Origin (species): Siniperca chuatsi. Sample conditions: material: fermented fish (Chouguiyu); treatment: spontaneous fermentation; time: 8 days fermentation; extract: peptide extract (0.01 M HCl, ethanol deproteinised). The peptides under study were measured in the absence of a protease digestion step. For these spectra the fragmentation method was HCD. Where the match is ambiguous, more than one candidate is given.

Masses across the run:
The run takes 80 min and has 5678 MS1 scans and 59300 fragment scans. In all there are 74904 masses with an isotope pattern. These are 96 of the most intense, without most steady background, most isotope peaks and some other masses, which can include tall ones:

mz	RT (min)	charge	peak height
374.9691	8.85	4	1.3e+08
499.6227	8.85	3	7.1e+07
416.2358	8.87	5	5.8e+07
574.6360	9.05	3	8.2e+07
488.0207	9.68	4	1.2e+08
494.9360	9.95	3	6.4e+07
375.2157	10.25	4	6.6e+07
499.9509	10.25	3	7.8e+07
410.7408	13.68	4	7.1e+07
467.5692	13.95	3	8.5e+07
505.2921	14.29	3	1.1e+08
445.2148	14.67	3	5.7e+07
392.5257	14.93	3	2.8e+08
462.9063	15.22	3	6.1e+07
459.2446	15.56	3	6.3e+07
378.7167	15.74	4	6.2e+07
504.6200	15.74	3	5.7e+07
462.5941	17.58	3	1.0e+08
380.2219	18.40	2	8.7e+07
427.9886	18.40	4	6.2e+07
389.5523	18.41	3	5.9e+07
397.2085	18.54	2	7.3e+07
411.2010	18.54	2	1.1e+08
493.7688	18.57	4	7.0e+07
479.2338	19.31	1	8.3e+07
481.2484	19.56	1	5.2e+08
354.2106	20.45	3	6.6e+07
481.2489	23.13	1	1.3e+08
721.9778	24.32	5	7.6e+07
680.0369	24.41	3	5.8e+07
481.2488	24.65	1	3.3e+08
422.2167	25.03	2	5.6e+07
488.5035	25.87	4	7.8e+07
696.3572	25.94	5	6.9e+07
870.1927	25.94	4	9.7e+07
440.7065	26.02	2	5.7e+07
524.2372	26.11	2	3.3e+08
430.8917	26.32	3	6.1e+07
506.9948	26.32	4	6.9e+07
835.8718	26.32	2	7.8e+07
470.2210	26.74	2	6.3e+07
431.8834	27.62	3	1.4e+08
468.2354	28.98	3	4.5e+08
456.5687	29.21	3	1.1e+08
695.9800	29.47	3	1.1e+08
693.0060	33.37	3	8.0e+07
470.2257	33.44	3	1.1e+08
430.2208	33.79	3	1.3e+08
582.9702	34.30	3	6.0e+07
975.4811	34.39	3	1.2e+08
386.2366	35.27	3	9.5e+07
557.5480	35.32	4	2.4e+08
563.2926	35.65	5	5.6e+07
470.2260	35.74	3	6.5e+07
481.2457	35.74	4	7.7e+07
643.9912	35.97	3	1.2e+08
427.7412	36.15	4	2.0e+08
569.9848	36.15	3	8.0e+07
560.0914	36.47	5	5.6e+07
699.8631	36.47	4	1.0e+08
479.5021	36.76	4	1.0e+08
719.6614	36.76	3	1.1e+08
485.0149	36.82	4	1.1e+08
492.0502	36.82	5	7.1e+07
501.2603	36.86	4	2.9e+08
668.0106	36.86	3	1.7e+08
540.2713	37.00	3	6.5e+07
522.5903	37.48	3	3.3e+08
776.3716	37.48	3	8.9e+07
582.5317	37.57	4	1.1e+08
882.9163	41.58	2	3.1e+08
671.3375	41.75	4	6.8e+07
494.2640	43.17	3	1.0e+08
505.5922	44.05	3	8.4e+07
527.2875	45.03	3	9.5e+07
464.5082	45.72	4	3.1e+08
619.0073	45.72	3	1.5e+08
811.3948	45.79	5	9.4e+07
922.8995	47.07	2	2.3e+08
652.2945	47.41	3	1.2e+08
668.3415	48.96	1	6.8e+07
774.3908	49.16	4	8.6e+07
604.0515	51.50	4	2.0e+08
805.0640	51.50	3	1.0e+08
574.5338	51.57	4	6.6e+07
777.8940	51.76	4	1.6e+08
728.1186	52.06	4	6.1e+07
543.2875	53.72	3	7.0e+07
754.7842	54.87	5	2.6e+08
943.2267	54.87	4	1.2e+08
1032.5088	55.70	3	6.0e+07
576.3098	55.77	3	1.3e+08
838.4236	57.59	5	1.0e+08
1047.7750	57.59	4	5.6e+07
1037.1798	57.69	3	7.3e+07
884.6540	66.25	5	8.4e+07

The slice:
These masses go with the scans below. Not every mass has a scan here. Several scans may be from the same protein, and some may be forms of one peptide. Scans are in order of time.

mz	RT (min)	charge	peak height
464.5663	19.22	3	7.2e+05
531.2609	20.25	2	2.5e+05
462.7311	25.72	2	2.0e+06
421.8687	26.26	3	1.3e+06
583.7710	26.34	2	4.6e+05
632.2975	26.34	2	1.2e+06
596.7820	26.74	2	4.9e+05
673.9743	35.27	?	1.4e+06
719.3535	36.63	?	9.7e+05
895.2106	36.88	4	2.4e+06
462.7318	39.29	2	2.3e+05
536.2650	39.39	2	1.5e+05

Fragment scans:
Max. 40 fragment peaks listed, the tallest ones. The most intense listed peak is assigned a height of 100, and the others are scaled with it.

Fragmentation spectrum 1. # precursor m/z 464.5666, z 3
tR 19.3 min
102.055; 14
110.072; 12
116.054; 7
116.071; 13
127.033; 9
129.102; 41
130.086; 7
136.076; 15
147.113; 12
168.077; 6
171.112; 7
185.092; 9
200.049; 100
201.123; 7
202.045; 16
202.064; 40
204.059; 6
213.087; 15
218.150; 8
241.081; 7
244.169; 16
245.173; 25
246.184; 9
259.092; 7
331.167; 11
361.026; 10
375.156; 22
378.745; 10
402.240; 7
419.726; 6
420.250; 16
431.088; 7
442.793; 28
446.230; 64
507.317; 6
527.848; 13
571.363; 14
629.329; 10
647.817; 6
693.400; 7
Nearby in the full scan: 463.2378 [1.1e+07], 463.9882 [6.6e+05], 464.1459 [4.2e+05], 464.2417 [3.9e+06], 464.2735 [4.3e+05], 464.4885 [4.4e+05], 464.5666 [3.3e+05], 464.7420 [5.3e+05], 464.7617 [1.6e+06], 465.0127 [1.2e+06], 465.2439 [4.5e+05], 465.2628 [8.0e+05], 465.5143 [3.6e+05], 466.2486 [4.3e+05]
Ranked matches:
1. PDLSKHNNHMAK (0.90)
From: creatine kinase (C7ASM1, Siniperca chuatsi)
Fragment annotation:
102.055; 14 [n/a]
110.072; 12 [H immonium]
116.054; 7 [n/a]
116.071; 13 [n/a]
127.033; 9 [n/a]
129.102; 41 [y1-H2O]
130.086; 7 [y1-NH3]
136.076; 15 [n/a]
147.113; 12 [y1]
168.077; 6 [n/a]
171.112; 7 [n/a]
185.092; 9 [a2]
200.049; 100 [n/a]
201.123; 7 [y2-NH3]
202.045; 16 [n/a]
202.064; 40 [n/a]
204.059; 6 [n/a]
213.087; 15 [b2]
218.150; 8 [y2]
241.081; 7 [n/a]
244.169; 16 [n/a]
245.173; 25 [n/a]
246.184; 9 [n/a]
259.092; 7 [n/a]
331.167; 11 [b6-NH3²⁺]
361.026; 10 [n/a]
375.156; 22 [n/a]
378.745; 10 [n/a]
402.240; 7 [n/a]
419.726; 6 [n/a]
420.250; 16 [n/a]
431.088; 7 [n/a]
442.793; 28 [n/a]
446.230; 64 [n/a]
507.317; 6 [n/a]
527.848; 13 [n/a]
571.363; 14 [n/a]
629.329; 10 [n/a]
647.817; 6 [y11²⁺]
693.400; 7 [n/a]

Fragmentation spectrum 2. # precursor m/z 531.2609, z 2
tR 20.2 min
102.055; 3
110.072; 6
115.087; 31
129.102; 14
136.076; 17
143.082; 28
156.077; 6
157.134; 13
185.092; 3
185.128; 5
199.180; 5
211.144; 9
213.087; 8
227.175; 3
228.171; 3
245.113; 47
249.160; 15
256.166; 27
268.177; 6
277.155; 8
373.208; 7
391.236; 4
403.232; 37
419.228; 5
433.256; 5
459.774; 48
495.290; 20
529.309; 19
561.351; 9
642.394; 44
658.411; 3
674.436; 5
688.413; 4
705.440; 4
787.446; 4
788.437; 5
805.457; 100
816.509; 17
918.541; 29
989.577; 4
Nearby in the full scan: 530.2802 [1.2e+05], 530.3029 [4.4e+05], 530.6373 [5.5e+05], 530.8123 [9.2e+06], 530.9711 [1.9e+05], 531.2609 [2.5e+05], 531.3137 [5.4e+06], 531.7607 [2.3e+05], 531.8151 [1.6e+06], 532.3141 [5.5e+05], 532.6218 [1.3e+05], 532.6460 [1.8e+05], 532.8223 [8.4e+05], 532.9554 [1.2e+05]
Ranked matches:
1. PDLSKHNNH (0.80)
From: creatine kinase (C7ASM1, Siniperca chuatsi), if the peptide is right
Fragment annotation:
102.055; 3 [n/a]
110.072; 6 [H immonium]
115.087; 31 [n/a]
129.102; 14 [n/a]
136.076; 17 [n/a]
143.082; 28 [n/a]
156.077; 6 [y1]
157.134; 13 [n/a]
185.092; 3 [a2]
185.128; 5 [n/a]
199.180; 5 [n/a]
211.144; 9 [n/a]
213.087; 8 [b2]
227.175; 3 [n/a]
228.171; 3 [n/a]
245.113; 47 [n/a]
249.160; 15 [n/a]
256.166; 27 [n/a]
268.177; 6 [n/a]
277.155; 8 [n/a]
373.208; 7 [n/a]
391.236; 4 [n/a]
403.232; 37 [n/a]
419.228; 5 [n/a]
433.256; 5 [n/a]
459.774; 48 [n/a]
495.290; 20 [n/a]
529.309; 19 [n/a]
561.351; 9 [n/a]
642.394; 44 [n/a]
658.411; 3 [n/a]
674.436; 5 [n/a]
688.413; 4 [n/a]
705.440; 4 [n/a]
787.446; 4 [n/a]
788.437; 5 [n/a]
805.457; 100 [n/a]
816.509; 17 [n/a]
918.541; 29 [n/a]
989.577; 4 [n/a]

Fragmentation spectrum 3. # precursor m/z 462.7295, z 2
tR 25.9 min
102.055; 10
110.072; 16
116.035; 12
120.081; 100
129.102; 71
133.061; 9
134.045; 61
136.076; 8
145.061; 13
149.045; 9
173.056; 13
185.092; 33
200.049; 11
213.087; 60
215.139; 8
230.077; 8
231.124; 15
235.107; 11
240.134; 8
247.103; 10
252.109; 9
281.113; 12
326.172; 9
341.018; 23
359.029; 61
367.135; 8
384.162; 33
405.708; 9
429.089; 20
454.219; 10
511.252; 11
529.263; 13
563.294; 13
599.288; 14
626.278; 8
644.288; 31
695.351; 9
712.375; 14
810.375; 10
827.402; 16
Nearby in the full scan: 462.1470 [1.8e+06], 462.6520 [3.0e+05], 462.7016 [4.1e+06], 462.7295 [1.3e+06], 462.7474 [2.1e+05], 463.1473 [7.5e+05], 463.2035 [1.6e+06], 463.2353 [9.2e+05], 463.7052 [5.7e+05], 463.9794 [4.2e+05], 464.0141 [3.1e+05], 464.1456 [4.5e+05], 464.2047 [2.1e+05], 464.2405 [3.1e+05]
Ranked matches:
1. PDLSKHNN (0.99)
From: creatine kinase (C7ASM1, Siniperca chuatsi)
Fragment annotation:
102.055; 10 [n/a]
110.072; 16 [H immonium]
116.035; 12 [y1-NH3]
120.081; 100 [n/a]
129.102; 71 [n/a]
133.061; 9 [y1]
134.045; 61 [n/a]
136.076; 8 [n/a]
145.061; 13 [n/a]
149.045; 9 [n/a]
173.056; 13 [n/a]
185.092; 33 [a2]
200.049; 11 [n/a]
213.087; 60 [b2]
215.139; 8 [n/a]
230.077; 8 [y2-NH3]
231.124; 15 [n/a]
235.107; 11 [n/a]
240.134; 8 [n/a]
247.103; 10 [y2]
252.109; 9 [n/a]
281.113; 12 [n/a]
326.172; 9 [b3]
341.018; 23 [n/a]
359.029; 61 [n/a]
367.135; 8 [y3-NH3]
384.162; 33 [y3]
405.708; 9 [n/a]
429.089; 20 [n/a]
454.219; 10 [precursor-NH3²⁺]
511.252; 11 [n/a]
529.263; 13 [n/a]
563.294; 13 [n/a]
599.288; 14 [y5]
626.278; 8 [n/a]
644.288; 31 [n/a]
695.351; 9 [y6-NH3]
712.375; 14 [y6]
810.375; 10 [y7-NH3]
827.402; 16 [y7]

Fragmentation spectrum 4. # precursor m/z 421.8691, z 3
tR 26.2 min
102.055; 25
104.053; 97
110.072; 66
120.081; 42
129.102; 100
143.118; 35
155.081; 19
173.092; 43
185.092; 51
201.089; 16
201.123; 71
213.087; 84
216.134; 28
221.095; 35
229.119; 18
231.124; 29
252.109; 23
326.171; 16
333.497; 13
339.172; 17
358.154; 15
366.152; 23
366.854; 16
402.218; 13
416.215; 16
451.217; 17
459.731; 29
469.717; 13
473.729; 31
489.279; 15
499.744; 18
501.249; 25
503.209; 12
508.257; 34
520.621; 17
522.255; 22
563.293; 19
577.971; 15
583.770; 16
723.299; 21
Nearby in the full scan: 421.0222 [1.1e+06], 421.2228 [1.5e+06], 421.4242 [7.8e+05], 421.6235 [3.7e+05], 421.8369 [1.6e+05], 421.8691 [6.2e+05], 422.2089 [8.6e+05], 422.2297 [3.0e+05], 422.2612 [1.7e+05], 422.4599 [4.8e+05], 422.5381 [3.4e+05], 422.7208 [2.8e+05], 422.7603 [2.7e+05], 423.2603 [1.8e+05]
Against scan 3, this peptide measures about 339.14 Da heavier. Recurring here: that scan's b2 and b3. Moved by the same mass: that scan's y3 to 723.299 (y6 here).
Ranked matches:
1. PDLSKHNNHMA (0.99)
From: creatine kinase (C7ASM1, Siniperca chuatsi)
Fragment annotation:
102.055; 25 [n/a]
104.053; 97 [M immonium]
110.072; 66 [H immonium]
120.081; 42 [n/a]
129.102; 100 [n/a]
143.118; 35 [n/a]
155.081; 19 [n/a]
173.092; 43 [n/a]
185.092; 51 [a2]
201.089; 16 [n/a]
201.123; 71 [n/a]
213.087; 84 [b2]
216.134; 28 [n/a]
221.095; 35 [y2]
229.119; 18 [n/a]
231.124; 29 [n/a]
252.109; 23 [n/a]
326.171; 16 [b3]
333.497; 13 [n/a]
339.172; 17 [n/a]
358.154; 15 [y3]
366.152; 23 [HNN internal]
366.854; 16 [n/a]
402.218; 13 [n/a]
416.215; 16 [n/a]
451.217; 17 [n/a]
459.731; 29 [n/a]
469.717; 13 [y8²⁺]
473.729; 31 [n/a]
489.279; 15 [n/a]
499.744; 18 [n/a]
501.249; 25 [n/a]
503.209; 12 [HNNH internal]
508.257; 34 [n/a]
520.621; 17 [n/a]
522.255; 22 [b9²⁺]
563.293; 19 [n/a]
577.971; 15 [n/a]
583.770; 16 [y10²⁺]
723.299; 21 [y6]

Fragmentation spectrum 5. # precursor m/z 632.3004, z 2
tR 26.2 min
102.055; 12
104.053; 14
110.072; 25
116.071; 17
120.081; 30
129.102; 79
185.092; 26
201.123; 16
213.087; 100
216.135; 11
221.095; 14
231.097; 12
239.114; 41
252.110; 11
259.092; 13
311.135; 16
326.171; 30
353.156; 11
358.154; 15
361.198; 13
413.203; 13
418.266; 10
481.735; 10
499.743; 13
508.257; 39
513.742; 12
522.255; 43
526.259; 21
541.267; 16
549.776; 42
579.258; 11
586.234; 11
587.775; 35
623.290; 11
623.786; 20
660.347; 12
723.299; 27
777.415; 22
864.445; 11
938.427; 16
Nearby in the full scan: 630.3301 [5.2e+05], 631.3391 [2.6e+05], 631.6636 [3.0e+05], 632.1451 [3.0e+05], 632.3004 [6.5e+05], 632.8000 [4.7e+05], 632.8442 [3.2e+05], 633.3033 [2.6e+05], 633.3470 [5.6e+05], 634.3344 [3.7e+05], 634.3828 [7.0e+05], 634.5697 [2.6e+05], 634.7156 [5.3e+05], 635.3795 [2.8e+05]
The same neutral mass as scan 4, at another charge and at about the same time. Shared peaks include that scan's b2, b3, b9²⁺, y2, y3 and y6.
Ranked matches:
1. PDLSKHNNHMA (0.99)
From: creatine kinase (C7ASM1, Siniperca chuatsi)
Fragment annotation:
102.055; 12 [n/a]
104.053; 14 [M immonium]
110.072; 25 [H immonium]
116.071; 17 [n/a]
120.081; 30 [n/a]
129.102; 79 [n/a]
185.092; 26 [a2]
201.123; 16 [LS internal]
213.087; 100 [b2]
216.135; 11 [SK internal]
221.095; 14 [y2]
231.097; 12 [n/a]
239.114; 41 [n/a]
252.110; 11 [HN internal]
259.092; 13 [n/a]
311.135; 16 [n/a]
326.171; 30 [b3]
353.156; 11 [n/a]
358.154; 15 [y3]
361.198; 13 [n/a]
413.203; 13 [b4]
418.266; 10 [n/a]
481.735; 10 [n/a]
499.743; 13 [n/a]
508.257; 39 [n/a]
513.742; 12 [b9-NH3²⁺]
522.255; 43 [b9²⁺]
526.259; 21 [y9²⁺]
541.267; 16 [n/a]
549.776; 42 [n/a]
579.258; 11 [b10-NH3²⁺]
586.234; 11 [y5]
587.775; 35 [b10²⁺]
623.290; 11 [precursor-H2O²⁺]
623.786; 20 [precursor-NH3²⁺]
660.347; 12 [b6-H2O]
723.299; 27 [y6]
777.415; 22 [n/a]
864.445; 11 [n/a]
938.427; 16 [y8]

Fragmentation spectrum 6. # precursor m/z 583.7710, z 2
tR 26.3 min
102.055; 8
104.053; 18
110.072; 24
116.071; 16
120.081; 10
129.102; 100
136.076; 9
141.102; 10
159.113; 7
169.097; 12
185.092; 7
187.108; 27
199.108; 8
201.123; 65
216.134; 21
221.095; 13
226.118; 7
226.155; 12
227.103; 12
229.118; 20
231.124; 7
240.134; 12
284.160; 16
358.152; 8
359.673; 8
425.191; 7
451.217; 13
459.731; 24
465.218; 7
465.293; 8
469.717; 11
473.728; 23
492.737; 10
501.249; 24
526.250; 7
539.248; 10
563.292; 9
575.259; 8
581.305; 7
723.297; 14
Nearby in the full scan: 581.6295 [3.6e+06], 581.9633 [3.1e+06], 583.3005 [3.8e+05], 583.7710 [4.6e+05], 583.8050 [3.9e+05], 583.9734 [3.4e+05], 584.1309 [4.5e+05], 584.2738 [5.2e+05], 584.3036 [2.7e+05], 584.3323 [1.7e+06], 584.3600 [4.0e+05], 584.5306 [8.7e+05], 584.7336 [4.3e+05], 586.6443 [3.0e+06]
Against scan 4, this peptide measures about 97.06 Da lighter. Recurring here: scan 4's y2, y3, y6 and y8²⁺. Moved by the same mass, divided by the ion's charge: scan 4's b3 to 229.118 (b2 here), b9²⁺ to 473.728 (b8²⁺ here).
Ranked matches:
1. DLSKHNNHMA (0.99)
From: creatine kinase (C7ASM1, Siniperca chuatsi)
Fragment annotation:
102.055; 8 [n/a]
104.053; 18 [M immonium]
110.072; 24 [H immonium]
116.071; 16 [n/a]
120.081; 10 [n/a]
129.102; 100 [n/a]
136.076; 9 [n/a]
141.102; 10 [n/a]
159.113; 7 [n/a]
169.097; 12 [n/a]
185.092; 7 [n/a]
187.108; 27 [n/a]
199.108; 8 [n/a]
201.123; 65 [a2]
216.134; 21 [n/a]
221.095; 13 [y2]
226.118; 7 [n/a]
226.155; 12 [n/a]
227.103; 12 [n/a]
229.118; 20 [b2]
231.124; 7 [n/a]
240.134; 12 [n/a]
284.160; 16 [n/a]
358.152; 8 [y3]
359.673; 8 [n/a]
425.191; 7 [n/a]
451.217; 13 [n/a]
459.731; 24 [n/a]
465.218; 7 [b8-NH3²⁺]
465.293; 8 [n/a]
469.717; 11 [y8²⁺]
473.728; 23 [b8²⁺]
492.737; 10 [n/a]
501.249; 24 [n/a]
526.250; 7 [n/a]
539.248; 10 [b9²⁺]
563.292; 9 [b5-H2O]
575.259; 8 [precursor-NH3²⁺]
581.305; 7 [b5]
723.297; 14 [y6]

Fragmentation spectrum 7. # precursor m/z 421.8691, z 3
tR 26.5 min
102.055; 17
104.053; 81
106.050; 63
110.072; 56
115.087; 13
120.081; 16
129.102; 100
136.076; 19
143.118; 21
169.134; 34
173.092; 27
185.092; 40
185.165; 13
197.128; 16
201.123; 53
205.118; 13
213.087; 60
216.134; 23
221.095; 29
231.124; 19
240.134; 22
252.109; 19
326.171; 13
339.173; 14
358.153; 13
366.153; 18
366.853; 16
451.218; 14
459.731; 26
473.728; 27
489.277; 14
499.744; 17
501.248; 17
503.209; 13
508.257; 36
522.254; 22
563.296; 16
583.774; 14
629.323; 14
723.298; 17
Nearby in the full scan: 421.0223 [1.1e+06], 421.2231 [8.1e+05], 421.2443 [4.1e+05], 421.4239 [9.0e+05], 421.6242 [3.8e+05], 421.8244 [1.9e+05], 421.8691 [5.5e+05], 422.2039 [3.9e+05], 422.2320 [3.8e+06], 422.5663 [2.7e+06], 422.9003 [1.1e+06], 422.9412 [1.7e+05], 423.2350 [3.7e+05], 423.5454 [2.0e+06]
Same precursor as scan 4 and at about the same time. Shared peaks include scan 4's b2, b3, b9²⁺, y2, y3, y6 and y10²⁺.
Ranked matches:
1. PDLSKHNNHMA (0.99)
From: creatine kinase (C7ASM1, Siniperca chuatsi)
Fragment annotation:
102.055; 17 [n/a]
104.053; 81 [M immonium]
106.050; 63 [n/a]
110.072; 56 [H immonium]
115.087; 13 [n/a]
120.081; 16 [n/a]
129.102; 100 [n/a]
136.076; 19 [n/a]
143.118; 21 [n/a]
169.134; 34 [n/a]
173.092; 27 [n/a]
185.092; 40 [a2]
185.165; 13 [n/a]
197.128; 16 [n/a]
201.123; 53 [n/a]
205.118; 13 [n/a]
213.087; 60 [b2]
216.134; 23 [n/a]
221.095; 29 [y2]
231.124; 19 [n/a]
240.134; 22 [n/a]
252.109; 19 [n/a]
326.171; 13 [b3]
339.173; 14 [n/a]
358.153; 13 [y3]
366.153; 18 [HNN internal]
366.853; 16 [n/a]
451.218; 14 [n/a]
459.731; 26 [n/a]
473.728; 27 [n/a]
489.277; 14 [n/a]
499.744; 17 [n/a]
501.248; 17 [n/a]
503.209; 13 [HNNH internal]
508.257; 36 [n/a]
522.254; 22 [b9²⁺]
563.296; 16 [n/a]
583.774; 14 [y10²⁺]
629.323; 14 [n/a]
723.298; 17 [y6]

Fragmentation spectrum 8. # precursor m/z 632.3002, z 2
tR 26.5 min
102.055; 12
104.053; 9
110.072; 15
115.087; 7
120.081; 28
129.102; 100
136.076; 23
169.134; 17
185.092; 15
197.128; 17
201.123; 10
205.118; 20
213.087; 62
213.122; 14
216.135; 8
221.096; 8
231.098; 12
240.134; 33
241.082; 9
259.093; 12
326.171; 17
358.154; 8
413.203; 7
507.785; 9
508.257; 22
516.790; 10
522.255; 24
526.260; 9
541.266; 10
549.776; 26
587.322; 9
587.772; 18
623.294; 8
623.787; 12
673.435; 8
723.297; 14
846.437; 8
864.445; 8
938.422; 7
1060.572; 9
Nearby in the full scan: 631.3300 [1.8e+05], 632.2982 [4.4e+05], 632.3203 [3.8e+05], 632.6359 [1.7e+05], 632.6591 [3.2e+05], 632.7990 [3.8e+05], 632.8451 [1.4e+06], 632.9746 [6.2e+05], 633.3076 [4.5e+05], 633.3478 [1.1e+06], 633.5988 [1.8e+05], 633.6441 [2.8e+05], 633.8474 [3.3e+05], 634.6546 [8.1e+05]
The same neutral mass as scan 4, in a different charge state and at about the same time. Recurring here: scan 4's b2, b3, b9²⁺, y2, y3 and y6.
Ranked matches:
1. PDLSKHNNHMA (0.99)
From: creatine kinase (C7ASM1, Siniperca chuatsi)
Fragment annotation:
102.055; 12 [n/a]
104.053; 9 [M immonium]
110.072; 15 [H immonium]
115.087; 7 [n/a]
120.081; 28 [n/a]
129.102; 100 [n/a]
136.076; 23 [n/a]
169.134; 17 [n/a]
185.092; 15 [a2]
197.128; 17 [n/a]
201.123; 10 [n/a]
205.118; 20 [n/a]
213.087; 62 [b2]
213.122; 14 [n/a]
216.135; 8 [n/a]
221.096; 8 [y2]
231.098; 12 [n/a]
240.134; 33 [n/a]
241.082; 9 [n/a]
259.093; 12 [n/a]
326.171; 17 [b3]
358.154; 8 [y3]
413.203; 7 [b4]
507.785; 9 [n/a]
508.257; 22 [n/a]
516.790; 10 [n/a]
522.255; 24 [b9²⁺]
526.260; 9 [y9²⁺]
541.266; 10 [n/a]
549.776; 26 [n/a]
587.322; 9 [n/a]
587.772; 18 [b10²⁺]
623.294; 8 [precursor-H2O²⁺]
623.787; 12 [precursor-NH3²⁺]
673.435; 8 [n/a]
723.297; 14 [y6]
846.437; 8 [n/a]
864.445; 8 [n/a]
938.422; 7 [y8]
1060.572; 9 [n/a]

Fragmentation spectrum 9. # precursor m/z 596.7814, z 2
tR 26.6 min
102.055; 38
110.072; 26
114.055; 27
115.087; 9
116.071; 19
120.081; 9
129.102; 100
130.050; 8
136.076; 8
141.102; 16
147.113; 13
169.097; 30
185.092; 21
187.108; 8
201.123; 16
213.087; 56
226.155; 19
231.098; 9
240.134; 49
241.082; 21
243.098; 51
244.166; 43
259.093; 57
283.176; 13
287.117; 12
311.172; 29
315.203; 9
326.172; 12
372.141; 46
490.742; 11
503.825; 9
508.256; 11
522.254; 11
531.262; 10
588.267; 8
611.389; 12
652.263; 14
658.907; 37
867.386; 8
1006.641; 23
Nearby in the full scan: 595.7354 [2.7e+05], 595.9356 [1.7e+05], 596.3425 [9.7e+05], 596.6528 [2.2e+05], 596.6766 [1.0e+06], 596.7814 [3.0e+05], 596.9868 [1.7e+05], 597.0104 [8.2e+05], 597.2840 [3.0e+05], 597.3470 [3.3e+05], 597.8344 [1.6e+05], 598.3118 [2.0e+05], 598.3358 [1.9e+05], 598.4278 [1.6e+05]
Against scan 4, this peptide measures about 71.04 Da lighter. Shared peaks include scan 4's b2, b3 and b9²⁺. Shifted by that mass: that scan's y3 to 287.117 (y2 here), y6 to 652.263 (y5 here).
Ranked matches:
1. PDLSKHNNHM (0.99)
From: creatine kinase (C7ASM1, Siniperca chuatsi)
Fragment annotation:
102.055; 38 [n/a]
110.072; 26 [H immonium]
114.055; 27 [n/a]
115.087; 9 [n/a]
116.071; 19 [n/a]
120.081; 9 [n/a]
129.102; 100 [n/a]
130.050; 8 [n/a]
136.076; 8 [n/a]
141.102; 16 [n/a]
147.113; 13 [n/a]
169.097; 30 [n/a]
185.092; 21 [a2]
187.108; 8 [n/a]
201.123; 16 [n/a]
213.087; 56 [b2]
226.155; 19 [n/a]
231.098; 9 [n/a]
240.134; 49 [n/a]
241.082; 21 [n/a]
243.098; 51 [n/a]
244.166; 43 [n/a]
259.093; 57 [n/a]
283.176; 13 [n/a]
287.117; 12 [y2]
311.172; 29 [n/a]
315.203; 9 [n/a]
326.172; 12 [b3]
372.141; 46 [n/a]
490.742; 11 [y8²⁺]
503.825; 9 [n/a]
508.256; 11 [n/a]
522.254; 11 [b9²⁺]
531.262; 10 [n/a]
588.267; 8 [precursor-NH3²⁺]
611.389; 12 [n/a]
652.263; 14 [y5]
658.907; 37 [n/a]
867.386; 8 [y7]
1006.641; 23 [n/a]

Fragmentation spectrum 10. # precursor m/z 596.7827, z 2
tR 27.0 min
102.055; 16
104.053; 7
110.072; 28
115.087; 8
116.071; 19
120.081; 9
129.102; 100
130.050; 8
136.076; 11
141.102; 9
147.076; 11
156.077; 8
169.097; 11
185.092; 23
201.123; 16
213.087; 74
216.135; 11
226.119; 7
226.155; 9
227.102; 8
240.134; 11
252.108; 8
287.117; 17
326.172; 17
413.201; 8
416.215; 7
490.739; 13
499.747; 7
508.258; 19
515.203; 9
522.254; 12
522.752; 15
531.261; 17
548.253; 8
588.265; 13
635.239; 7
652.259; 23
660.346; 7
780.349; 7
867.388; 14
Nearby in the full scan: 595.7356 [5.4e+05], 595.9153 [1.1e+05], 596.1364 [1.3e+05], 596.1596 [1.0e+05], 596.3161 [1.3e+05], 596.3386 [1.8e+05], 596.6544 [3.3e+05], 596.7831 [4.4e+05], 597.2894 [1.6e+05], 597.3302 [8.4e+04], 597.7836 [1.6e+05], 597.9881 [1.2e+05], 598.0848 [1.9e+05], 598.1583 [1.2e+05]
The same precursor as scan 9 and at about the same time. Recurring here: scan 9's b2, b3, b9²⁺, y2, y5, y7 and y8²⁺.
Ranked matches:
1. PDLSKHNNHM (0.99)
From: creatine kinase (C7ASM1, Siniperca chuatsi)
Fragment annotation:
102.055; 16 [n/a]
104.053; 7 [M immonium]
110.072; 28 [H immonium]
115.087; 8 [n/a]
116.071; 19 [n/a]
120.081; 9 [n/a]
129.102; 100 [n/a]
130.050; 8 [n/a]
136.076; 11 [n/a]
141.102; 9 [n/a]
147.076; 11 [n/a]
156.077; 8 [n/a]
169.097; 11 [n/a]
185.092; 23 [a2]
201.123; 16 [LS internal]
213.087; 74 [b2]
216.135; 11 [SK internal]
226.119; 7 [n/a]
226.155; 9 [n/a]
227.102; 8 [n/a]
240.134; 11 [n/a]
252.108; 8 [HN internal]
287.117; 17 [y2]
326.172; 17 [b3]
413.201; 8 [b4]
416.215; 7 [n/a]
490.739; 13 [y8²⁺]
499.747; 7 [n/a]
508.258; 19 [n/a]
515.203; 9 [y4]
522.254; 12 [b9²⁺]
522.752; 15 [b9²⁺ M+1]
531.261; 17 [n/a]
548.253; 8 [y9²⁺]
588.265; 13 [precursor-NH3²⁺]
635.239; 7 [y5-NH3]
652.259; 23 [y5]
660.346; 7 [b6-H2O]
780.349; 7 [y6]
867.388; 14 [y7]

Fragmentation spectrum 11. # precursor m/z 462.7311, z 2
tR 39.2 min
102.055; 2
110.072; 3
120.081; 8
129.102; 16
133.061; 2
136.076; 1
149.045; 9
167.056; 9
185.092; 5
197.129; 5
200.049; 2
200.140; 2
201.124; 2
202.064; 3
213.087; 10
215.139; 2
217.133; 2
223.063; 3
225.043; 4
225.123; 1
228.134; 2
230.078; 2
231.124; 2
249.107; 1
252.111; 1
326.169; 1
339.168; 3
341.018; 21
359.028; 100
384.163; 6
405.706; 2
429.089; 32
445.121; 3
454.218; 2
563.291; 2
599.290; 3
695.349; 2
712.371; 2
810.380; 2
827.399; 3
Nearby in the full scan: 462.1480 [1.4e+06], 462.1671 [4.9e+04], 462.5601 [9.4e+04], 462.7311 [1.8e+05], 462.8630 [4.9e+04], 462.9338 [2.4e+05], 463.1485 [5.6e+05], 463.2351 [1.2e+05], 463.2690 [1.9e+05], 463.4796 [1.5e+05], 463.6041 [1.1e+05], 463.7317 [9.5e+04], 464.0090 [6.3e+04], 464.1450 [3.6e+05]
The same precursor as scan 3, but 13 min later. The peaks in common include that scan's b2, b3, y1, y3, y5, y6 and y7.
Ranked matches:
1. PDLSKHNN (0.90)
From: creatine kinase (C7ASM1, Siniperca chuatsi)
Fragment annotation:
102.055; 2 [n/a]
110.072; 3 [H immonium]
120.081; 8 [n/a]
129.102; 16 [n/a]
133.061; 2 [y1]
136.076; 1 [n/a]
149.045; 9 [n/a]
167.056; 9 [n/a]
185.092; 5 [a2]
197.129; 5 [n/a]
200.049; 2 [n/a]
200.140; 2 [n/a]
201.124; 2 [n/a]
202.064; 3 [n/a]
213.087; 10 [b2]
215.139; 2 [n/a]
217.133; 2 [n/a]
223.063; 3 [n/a]
225.043; 4 [n/a]
225.123; 1 [n/a]
228.134; 2 [n/a]
230.078; 2 [y2-NH3]
231.124; 2 [n/a]
249.107; 1 [n/a]
252.111; 1 [n/a]
326.169; 1 [b3]
339.168; 3 [n/a]
341.018; 21 [n/a]
359.028; 100 [n/a]
384.163; 6 [y3]
405.706; 2 [n/a]
429.089; 32 [n/a]
445.121; 3 [n/a]
454.218; 2 [precursor-NH3²⁺]
563.291; 2 [n/a]
599.290; 3 [y5]
695.349; 2 [y6-NH3]
712.371; 2 [y6]
810.380; 2 [y7-NH3]
827.399; 3 [y7]

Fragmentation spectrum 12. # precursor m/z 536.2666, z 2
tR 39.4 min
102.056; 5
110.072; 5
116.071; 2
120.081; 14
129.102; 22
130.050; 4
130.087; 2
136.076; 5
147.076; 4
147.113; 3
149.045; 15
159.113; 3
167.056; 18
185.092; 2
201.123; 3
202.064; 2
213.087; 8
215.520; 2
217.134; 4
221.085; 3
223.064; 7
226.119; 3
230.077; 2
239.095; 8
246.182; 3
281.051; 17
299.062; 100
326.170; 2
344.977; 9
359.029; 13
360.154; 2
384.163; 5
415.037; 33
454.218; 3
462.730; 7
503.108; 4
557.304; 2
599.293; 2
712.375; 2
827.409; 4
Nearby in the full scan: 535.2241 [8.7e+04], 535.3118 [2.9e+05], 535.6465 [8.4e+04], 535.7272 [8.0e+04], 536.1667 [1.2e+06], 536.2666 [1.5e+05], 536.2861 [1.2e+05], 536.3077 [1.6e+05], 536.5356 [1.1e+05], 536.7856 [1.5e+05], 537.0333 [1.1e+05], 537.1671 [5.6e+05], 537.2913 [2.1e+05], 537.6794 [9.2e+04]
Relative to scan 11, this peptide measures about 147.07 Da heavier. Shared peaks include that scan's y3, y5, y6 and y7. Shifted by that mass: scan 11's b2 to 360.154 (b3 here).
Ranked matches:
1. FPDLSKHNN (0.90)
From: creatine kinase (C7ASM1, Siniperca chuatsi)
Fragment annotation:
102.056; 5 [n/a]
110.072; 5 [H immonium]
116.071; 2 [n/a]
120.081; 14 [F immonium]
129.102; 22 [n/a]
130.050; 4 [n/a]
130.087; 2 [n/a]
136.076; 5 [n/a]
147.076; 4 [n/a]
147.113; 3 [n/a]
149.045; 15 [n/a]
159.113; 3 [n/a]
167.056; 18 [n/a]
185.092; 2 [n/a]
201.123; 3 [n/a]
202.064; 2 [n/a]
213.087; 8 [n/a]
215.520; 2 [n/a]
217.134; 4 [a2]
221.085; 3 [n/a]
223.064; 7 [n/a]
226.119; 3 [n/a]
230.077; 2 [y2-NH3]
239.095; 8 [n/a]
246.182; 3 [n/a]
281.051; 17 [n/a]
299.062; 100 [n/a]
326.170; 2 [n/a]
344.977; 9 [n/a]
359.029; 13 [n/a]
360.154; 2 [b3]
384.163; 5 [y3]
415.037; 33 [n/a]
454.218; 3 [y8-NH3²⁺]
462.730; 7 [y8²⁺]
503.108; 4 [n/a]
557.304; 2 [n/a]
599.293; 2 [y5]
712.375; 2 [y6]
827.409; 4 [y7]

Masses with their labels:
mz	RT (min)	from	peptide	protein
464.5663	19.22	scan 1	PDLSKHNNHMAK	creatine kinase (C7ASM1)
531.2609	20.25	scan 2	PDLSKHNNH (uncertain)	creatine kinase (C7ASM1), if the peptide is right
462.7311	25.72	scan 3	PDLSKHNN	creatine kinase (C7ASM1)
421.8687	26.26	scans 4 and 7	PDLSKHNNHMA	creatine kinase (C7ASM1)
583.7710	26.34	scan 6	DLSKHNNHMA	creatine kinase (C7ASM1)
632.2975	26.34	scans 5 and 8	PDLSKHNNHMA	creatine kinase (C7ASM1)
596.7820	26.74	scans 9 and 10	PDLSKHNNHM	creatine kinase (C7ASM1)
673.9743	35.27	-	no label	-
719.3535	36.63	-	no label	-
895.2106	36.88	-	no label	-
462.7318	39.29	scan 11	PDLSKHNN	creatine kinase (C7ASM1)
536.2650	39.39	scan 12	FPDLSKHNN	creatine kinase (C7ASM1)

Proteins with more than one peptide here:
- Scans 1, 3, 4, 5, 6, 7, 8, 9, 10, 11 and 12: 6 peptides of creatine kinase (C7ASM1, Siniperca chuatsi). These scans cover residues 20-32 of its 381 residues. Scan 2 may belong here too.